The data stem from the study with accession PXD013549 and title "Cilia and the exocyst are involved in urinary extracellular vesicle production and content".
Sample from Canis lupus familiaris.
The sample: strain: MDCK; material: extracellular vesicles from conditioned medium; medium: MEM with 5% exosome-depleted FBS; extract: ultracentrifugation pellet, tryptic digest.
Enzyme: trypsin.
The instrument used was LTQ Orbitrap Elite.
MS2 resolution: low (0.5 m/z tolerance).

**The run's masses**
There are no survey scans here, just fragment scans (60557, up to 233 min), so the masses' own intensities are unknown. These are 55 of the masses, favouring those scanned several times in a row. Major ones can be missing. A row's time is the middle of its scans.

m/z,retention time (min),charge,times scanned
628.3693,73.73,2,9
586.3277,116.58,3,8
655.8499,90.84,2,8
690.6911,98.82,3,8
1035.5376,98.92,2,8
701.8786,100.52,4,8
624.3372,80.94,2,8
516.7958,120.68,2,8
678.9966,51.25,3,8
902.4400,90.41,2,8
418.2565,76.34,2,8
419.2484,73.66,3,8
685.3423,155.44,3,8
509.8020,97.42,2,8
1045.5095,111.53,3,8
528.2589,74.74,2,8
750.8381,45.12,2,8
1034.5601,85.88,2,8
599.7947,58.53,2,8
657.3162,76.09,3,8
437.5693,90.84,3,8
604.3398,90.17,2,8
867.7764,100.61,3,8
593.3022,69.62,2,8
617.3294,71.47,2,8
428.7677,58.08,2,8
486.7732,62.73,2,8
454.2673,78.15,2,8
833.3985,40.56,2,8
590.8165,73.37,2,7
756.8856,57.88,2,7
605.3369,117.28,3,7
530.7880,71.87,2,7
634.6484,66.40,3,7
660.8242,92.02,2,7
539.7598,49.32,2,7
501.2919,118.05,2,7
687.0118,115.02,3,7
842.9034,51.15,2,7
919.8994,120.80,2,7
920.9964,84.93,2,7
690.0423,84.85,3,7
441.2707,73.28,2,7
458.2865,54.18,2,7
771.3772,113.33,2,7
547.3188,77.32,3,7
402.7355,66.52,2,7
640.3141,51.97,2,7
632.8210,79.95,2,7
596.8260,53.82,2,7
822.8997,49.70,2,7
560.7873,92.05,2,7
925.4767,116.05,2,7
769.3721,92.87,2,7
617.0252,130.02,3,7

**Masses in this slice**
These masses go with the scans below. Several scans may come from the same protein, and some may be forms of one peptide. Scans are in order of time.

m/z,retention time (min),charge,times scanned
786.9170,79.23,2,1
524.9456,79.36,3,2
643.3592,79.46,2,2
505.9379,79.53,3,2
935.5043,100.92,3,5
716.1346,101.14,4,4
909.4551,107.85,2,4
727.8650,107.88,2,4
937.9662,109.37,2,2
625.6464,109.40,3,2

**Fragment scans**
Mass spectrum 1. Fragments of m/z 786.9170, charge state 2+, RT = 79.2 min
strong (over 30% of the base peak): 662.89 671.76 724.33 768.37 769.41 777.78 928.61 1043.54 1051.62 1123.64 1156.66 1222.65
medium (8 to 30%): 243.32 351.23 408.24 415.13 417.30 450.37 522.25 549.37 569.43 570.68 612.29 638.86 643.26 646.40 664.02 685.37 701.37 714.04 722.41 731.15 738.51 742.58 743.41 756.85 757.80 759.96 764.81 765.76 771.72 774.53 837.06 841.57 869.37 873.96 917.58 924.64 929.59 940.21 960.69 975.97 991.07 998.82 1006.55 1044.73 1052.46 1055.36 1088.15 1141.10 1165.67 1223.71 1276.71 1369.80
Labelled peaks: y3+ +FGK at 351.23; y4+ +V at 450.37; y5+ +V at 549.37; y6+ +H[+57.0215] at 743.41; y8+ +GK at 928.61; y9+ +D at 1043.54; y10+ +L at 1156.66; y11++ +W at 671.76; b3+ +TEW at 417.30; b9+ at 1123.64; b10+ +V at 1222.65; b11+ +F at 1369.80; b12++ +G at 714.04; y11-H2O++ at 662.89; b8-H2O+ at 1006.55; b11++ or b6-NH3+ at 685.37; precursor-H2O++ at 777.78; y8+ iso1 at 929.59; y9+ iso1 at 1044.73; b10+ iso1 at 1223.71
Ranked matches: {"TEWLDGKH[+57.0215]VVFGK": 0.60, "TEWLDGK[+57.0215]HVVFGK": 0.10}
From: Peptidyl-prolyl cis-trans isomerase (A0A8C0SQD8), if the peptide is right

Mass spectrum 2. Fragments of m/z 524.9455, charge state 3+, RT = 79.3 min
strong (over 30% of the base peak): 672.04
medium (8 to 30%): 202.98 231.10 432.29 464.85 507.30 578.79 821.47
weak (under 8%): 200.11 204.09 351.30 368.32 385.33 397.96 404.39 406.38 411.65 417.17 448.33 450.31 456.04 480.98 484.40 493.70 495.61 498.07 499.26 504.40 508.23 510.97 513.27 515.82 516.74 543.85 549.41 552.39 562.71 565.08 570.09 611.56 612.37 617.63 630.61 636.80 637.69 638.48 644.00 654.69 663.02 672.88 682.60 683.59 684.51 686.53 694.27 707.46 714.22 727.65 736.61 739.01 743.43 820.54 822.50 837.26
Labelled peaks: y3+ +FGK at 351.30; y4+ +V at 450.31; y5+ +V at 549.41; y6+ +H[+57.0215] at 743.43; y8++ +GK at 464.85; y10++ +LD at 578.79; y11++ +W at 672.04; b2+ +TE at 231.10; b3+ +W at 417.17; y4-H2O+ at 432.29; a2+ at 202.98
Ranked matches: {"TEWLDGKH[+57.0215]VVFGK": 0.50, "TEWLDGK[+57.0215]HVVFGK": 0.25}
From: Peptidyl-prolyl cis-trans isomerase (A0A8C0SQD8), if the peptide is right

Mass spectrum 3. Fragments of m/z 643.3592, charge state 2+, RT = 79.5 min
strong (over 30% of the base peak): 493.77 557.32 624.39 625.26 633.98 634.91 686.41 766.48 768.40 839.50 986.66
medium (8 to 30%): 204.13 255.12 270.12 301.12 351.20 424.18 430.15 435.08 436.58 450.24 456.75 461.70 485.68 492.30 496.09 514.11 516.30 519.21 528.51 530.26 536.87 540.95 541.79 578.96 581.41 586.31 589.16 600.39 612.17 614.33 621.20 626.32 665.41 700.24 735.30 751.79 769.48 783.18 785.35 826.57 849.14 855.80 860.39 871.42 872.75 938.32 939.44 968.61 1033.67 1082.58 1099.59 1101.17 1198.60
Labelled peaks: y2+ +GK at 204.13; y3+ +F at 351.20; y4+ +V at 450.24; y6+ +HV at 686.41; y8+ +GK at 871.42; y9+ +D at 986.66; y9++ at 493.77; y10+ +L at 1099.59; b5+ at 600.39; b9+ at 1082.58; precursor-H2O++ at 633.98
Ranked matches: {"WLDGKHVVFGK": 0.99}
From: Peptidyl-prolyl cis-trans isomerase (A0A8C0SQD8)

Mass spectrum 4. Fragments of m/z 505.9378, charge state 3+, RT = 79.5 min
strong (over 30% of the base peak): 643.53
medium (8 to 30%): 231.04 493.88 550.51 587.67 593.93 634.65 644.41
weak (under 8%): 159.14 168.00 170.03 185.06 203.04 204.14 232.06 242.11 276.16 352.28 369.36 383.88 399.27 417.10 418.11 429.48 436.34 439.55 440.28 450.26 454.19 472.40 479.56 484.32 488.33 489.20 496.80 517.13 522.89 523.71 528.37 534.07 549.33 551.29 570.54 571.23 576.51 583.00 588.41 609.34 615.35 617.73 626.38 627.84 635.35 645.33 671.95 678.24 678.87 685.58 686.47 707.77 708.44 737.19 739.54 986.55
Against scan 3, this peptide measures about 230.09 Da heavier. The peaks in common include that scan's y4+, y6+ and y9++.
Labelled peaks: y4+ at 450.26; y5+ +V at 549.33; y6+ +H at 686.47; y8++ +GK at 436.34; y9++ +D at 493.88; y10++ +L at 550.51; y11++ +W at 643.53; b2+ +TE at 231.04; b3+ +W at 417.10; a2+ at 203.04; y11-H2O++ or y11-NH3++ at 634.65; b3+ iso1 at 418.11
Ranked matches: {"TEWLDGKHVVFGK": 0.99}
From: Peptidyl-prolyl cis-trans isomerase (A0A8C0SQD8)

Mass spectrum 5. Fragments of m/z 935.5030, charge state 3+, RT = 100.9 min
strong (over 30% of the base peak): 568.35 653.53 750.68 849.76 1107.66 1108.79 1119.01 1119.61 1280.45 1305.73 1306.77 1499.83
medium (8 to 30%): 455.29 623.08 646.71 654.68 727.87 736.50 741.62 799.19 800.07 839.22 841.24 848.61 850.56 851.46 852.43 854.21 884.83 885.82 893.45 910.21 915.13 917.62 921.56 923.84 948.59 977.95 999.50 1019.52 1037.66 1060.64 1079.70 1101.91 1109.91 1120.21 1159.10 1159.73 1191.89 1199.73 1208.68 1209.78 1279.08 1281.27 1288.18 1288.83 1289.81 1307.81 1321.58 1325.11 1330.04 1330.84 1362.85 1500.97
Labelled peaks: y7+ at 851.46; y10+ +PFI at 1208.68; y11+ +P at 1305.73; y11++ at 653.53; y15++ at 849.76; y20++ at 1119.01; b5+ at 568.35; b10+ at 1107.66; b13+ +PGT at 1362.85; b13+++ at 455.29; b14+ +H at 1499.83; b14++ at 750.68; b15++ +P at 799.19; b20++ at 1101.91; b23++ +NNE at 1280.45; b24++ +V at 1330.04; b14-H2O++ at 741.62; a10+ at 1079.70; y7+ iso1 at 852.43; b10+ iso1 at 1108.79; y10+ iso1 at 1209.78; y11+ iso1 at 1306.77; b14+ iso1 at 1500.97
Ranked matches: {"RKPADLQNLAPGTHPPFITFNNEVK": 0.99}
From: Chloride intracellular channel protein (A0A8C0PSU8)

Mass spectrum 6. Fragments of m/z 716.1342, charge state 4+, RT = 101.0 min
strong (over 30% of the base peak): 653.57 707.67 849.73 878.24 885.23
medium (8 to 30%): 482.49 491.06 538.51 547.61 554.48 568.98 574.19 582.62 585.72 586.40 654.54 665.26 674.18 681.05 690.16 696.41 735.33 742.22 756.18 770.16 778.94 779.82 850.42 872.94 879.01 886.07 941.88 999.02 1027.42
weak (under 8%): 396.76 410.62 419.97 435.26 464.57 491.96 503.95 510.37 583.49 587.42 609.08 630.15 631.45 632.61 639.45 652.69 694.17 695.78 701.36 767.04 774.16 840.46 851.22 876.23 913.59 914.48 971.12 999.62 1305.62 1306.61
Labelled peaks: none made
Ranked matches: unknown

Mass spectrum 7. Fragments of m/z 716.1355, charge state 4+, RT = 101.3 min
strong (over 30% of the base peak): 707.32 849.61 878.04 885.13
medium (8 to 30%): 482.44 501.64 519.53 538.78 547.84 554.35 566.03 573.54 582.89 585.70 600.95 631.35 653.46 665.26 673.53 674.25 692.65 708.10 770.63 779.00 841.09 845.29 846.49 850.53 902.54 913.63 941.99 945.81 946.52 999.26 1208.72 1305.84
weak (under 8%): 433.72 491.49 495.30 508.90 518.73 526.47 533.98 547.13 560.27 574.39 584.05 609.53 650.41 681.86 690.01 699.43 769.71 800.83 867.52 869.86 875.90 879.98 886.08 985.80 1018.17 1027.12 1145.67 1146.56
Labelled peaks: y10+ at 1208.72; y11+ +P at 1305.84; y11++ at 653.46; y14++ +GTH at 800.83; y15++ +P at 849.61; y16++ +A at 885.13; y17++ +L at 941.99; b7++ at 433.72; b10++ +NLA at 582.89; b11++ +P at 631.35; b14++ +GTH at 779.00; y8-H2O+ at 946.52
Ranked matches: {"[+57.0215]-RKPADLQNLAPGTHPPFITFNNEVK": 0.20, "RK[+57.0215]PADLQNLAPGTHPPFITFNNEVK": 0.05}
From: Chloride intracellular channel protein (A0A8C0PSU8), if the peptide is right

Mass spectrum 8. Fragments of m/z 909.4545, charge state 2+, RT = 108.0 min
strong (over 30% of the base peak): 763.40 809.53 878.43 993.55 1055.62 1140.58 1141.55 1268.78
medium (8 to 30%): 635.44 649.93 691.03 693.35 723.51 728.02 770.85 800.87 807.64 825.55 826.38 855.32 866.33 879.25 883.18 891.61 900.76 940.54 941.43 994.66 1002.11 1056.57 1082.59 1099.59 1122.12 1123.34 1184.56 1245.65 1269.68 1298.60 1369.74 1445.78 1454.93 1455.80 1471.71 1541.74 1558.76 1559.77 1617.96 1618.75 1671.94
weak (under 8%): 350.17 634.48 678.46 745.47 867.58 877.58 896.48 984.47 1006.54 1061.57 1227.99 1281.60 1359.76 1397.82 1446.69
Labelled peaks: y5+ at 634.48; y6+ +E at 763.40; y7+ +D at 878.43; y8+ +D at 993.55; y9+ +F at 1140.58; y10+ +K at 1268.78; y11+ +E at 1397.82; y12+ +G at 1454.93; y12++ at 728.02; y13+ +Y at 1617.96; y13++ at 809.53; y14++ +I at 866.33; b6+ at 678.46; b7+ +F at 825.55; b8+ +D at 940.54; b9+ +D at 1055.62; b10+ +E at 1184.56; b11+ +N at 1298.60; b11++ at 649.93; b12+ +F at 1445.78; b12++ at 723.51; b13+ +I at 1558.76; b14+ +L at 1671.94; y6-H2O+ at 745.47; b11-NH3+ at 1281.60; b13-NH3+ at 1541.74; precursor-H2O++ at 900.76; b7+ iso1 at 826.38; y7+ iso1 at 879.25; b8+ iso1 at 941.43; y8+ iso1 at 994.66; b9+ iso1 at 1056.57; y9+ iso1 at 1141.55; y10+ iso1 at 1269.68; b12+ iso1 at 1446.69; y12+ iso1 at 1455.80; b13+ iso1 at 1559.77
Ranked matches: {"SIYGEKFDDENFILK": 0.99}
From: Peptidyl-prolyl cis-trans isomerase (A0A8C0SQD8)

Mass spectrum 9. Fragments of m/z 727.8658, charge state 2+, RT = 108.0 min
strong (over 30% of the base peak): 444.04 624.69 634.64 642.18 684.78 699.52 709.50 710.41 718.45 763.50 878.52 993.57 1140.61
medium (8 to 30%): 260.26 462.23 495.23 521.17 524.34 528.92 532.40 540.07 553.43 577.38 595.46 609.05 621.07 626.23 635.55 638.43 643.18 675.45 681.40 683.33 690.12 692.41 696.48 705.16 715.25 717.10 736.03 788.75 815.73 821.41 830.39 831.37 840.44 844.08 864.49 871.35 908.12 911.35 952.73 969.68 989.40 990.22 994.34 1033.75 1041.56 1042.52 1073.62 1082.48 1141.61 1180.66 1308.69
Against scan 8, this peptide measures about 363.18 Da lighter. Shared peaks include that scan's y6+, y7+, y8+ and y9+. Moved by the same mass: scan 8's b7+ to 462.23 (b4+ here), b8+ to 577.38 (b5+ here), b9+ to 692.41 (b6+ here), b10+ to 821.41 (b7+ here), b12+ to 1082.48 (b9+ here).
Labelled peaks: y2+ +LK at 260.26; y6+ at 763.50; y7+ +D at 878.52; y8+ +D at 993.57; y9+ +F at 1140.61; y11++ +EK at 699.52; b4+ at 462.23; b5+ +D at 577.38; b6+ +D at 692.41; b7+ +E at 821.41; b9+ +NF at 1082.48; b11+ +IL at 1308.69; y5+ or y10++ at 634.64; precursor-H2O++ at 718.45; y9+ iso1 at 1141.61
Ranked matches: {"GEKFDDENFILK": 0.99}
From: Peptidyl-prolyl cis-trans isomerase (A0A8C0SQD8)

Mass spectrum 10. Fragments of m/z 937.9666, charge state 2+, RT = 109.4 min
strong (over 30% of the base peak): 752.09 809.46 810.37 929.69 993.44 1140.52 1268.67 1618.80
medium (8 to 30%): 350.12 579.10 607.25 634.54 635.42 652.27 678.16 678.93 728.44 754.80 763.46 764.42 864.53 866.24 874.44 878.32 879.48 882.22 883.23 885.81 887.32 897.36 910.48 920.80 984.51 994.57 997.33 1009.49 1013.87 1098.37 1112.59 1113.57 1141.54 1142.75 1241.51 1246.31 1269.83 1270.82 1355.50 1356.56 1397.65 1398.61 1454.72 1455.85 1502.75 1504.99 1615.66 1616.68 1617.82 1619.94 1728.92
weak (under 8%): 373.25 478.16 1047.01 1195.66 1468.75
Compared with scan 8, this peptide measures about 57.02 Da heavier. Shared peaks include that scan's y8+, y9+, y10+, y11+, y12+, y13+, y13++ and y14++. Shifted by that mass: scan 8's b7+ to 882.22, b8+ to 997.33, b9+ to 1112.59, b10+ to 1241.51, b11+ to 1355.50.
Labelled peaks: y3+ +ILK at 373.25; y5+ +NF at 634.54; y6+ +E at 763.46; y7+ +D at 878.32; y8+ +D at 993.44; y9+ +F at 1140.52; y10+ +K at 1268.67; y11+ +E at 1397.65; y12+ +G at 1454.72; y13+ +Y at 1617.82; y13++ at 809.46; y14++ +I at 866.24; b4+ at 478.16; b5+ +E at 607.25; b7+ +KF at 882.22; b8+ +D at 997.33; b9+ +D at 1112.59; b10+ +E at 1241.51; b11+ +N at 1355.50; b12+ +F at 1502.75; b12++ at 752.09; b13+ +I at 1615.66; b14+ +L at 1728.92; b7-H2O+ at 864.53; a5+ at 579.10; y7+ iso1 at 879.48; b7+ iso1 at 883.23; y8+ iso1 at 994.57; b9+ iso1 at 1113.57; y9+ iso1 at 1141.54; y10+ iso1 at 1269.83; b11+ iso1 at 1356.56; y11+ iso1 at 1398.61; y12+ iso1 at 1455.85; b13+ iso1 at 1616.68; y13+ iso1 at 1618.80
Ranked matches: {"[+57.0215]-SIYGEKFDDENFILK": 0.85}
From: Peptidyl-prolyl cis-trans isomerase (A0A8C0SQD8)

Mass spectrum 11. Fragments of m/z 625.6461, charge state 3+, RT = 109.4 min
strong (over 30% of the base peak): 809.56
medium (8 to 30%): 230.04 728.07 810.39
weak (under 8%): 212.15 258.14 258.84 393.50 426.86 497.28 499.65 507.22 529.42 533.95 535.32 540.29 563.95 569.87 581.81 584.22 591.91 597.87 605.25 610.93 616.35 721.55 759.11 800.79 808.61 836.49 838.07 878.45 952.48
Labelled peaks: y12++ at 728.07; y13++ +Y at 809.56; b2+ +[+57.0215]-SI at 258.14; a2+ at 230.04
Ranked matches: {"[+57.0215]-SIYGEKFDDENFILK": 0.35}
From: Peptidyl-prolyl cis-trans isomerase (A0A8C0SQD8), if the peptide is right

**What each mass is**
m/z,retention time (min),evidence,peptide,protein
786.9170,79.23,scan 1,TEWLDGKH[+57.0215]VVFGK (uncertain),"Peptidyl-prolyl cis-trans isomerase (A0A8C0SQD8), if the peptide is right"
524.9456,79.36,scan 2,TEWLDGKH[+57.0215]VVFGK (only a guess),"Peptidyl-prolyl cis-trans isomerase (A0A8C0SQD8), if the peptide is right"
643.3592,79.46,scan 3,WLDGKHVVFGK,Peptidyl-prolyl cis-trans isomerase (A0A8C0SQD8)
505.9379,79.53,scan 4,TEWLDGKHVVFGK,Peptidyl-prolyl cis-trans isomerase (A0A8C0SQD8)
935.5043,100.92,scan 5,RKPADLQNLAPGTHPPFITFNNEVK,Chloride intracellular channel protein (A0A8C0PSU8)
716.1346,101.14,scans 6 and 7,[+57.0215]-RKPADLQNLAPGTHPPFITFNNEVK (only a guess),"Chloride intracellular channel protein (A0A8C0PSU8), if the peptide is right"
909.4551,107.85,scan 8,SIYGEKFDDENFILK,Peptidyl-prolyl cis-trans isomerase (A0A8C0SQD8)
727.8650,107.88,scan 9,GEKFDDENFILK,Peptidyl-prolyl cis-trans isomerase (A0A8C0SQD8)
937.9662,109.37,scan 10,[+57.0215]-SIYGEKFDDENFILK,Peptidyl-prolyl cis-trans isomerase (A0A8C0SQD8)
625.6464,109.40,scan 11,[+57.0215]-SIYGEKFDDENFILK (only a guess),"Peptidyl-prolyl cis-trans isomerase (A0A8C0SQD8), if the peptide is right"

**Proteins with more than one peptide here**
- Scans 3, 4, 8, 9 and 10: 4 peptides of Peptidyl-prolyl cis-trans isomerase (A0A8C0SQD8). These scans cover residues 69-83 and 111-123 of its 156 residues. Scans 1, 2 and 11 may belong here too.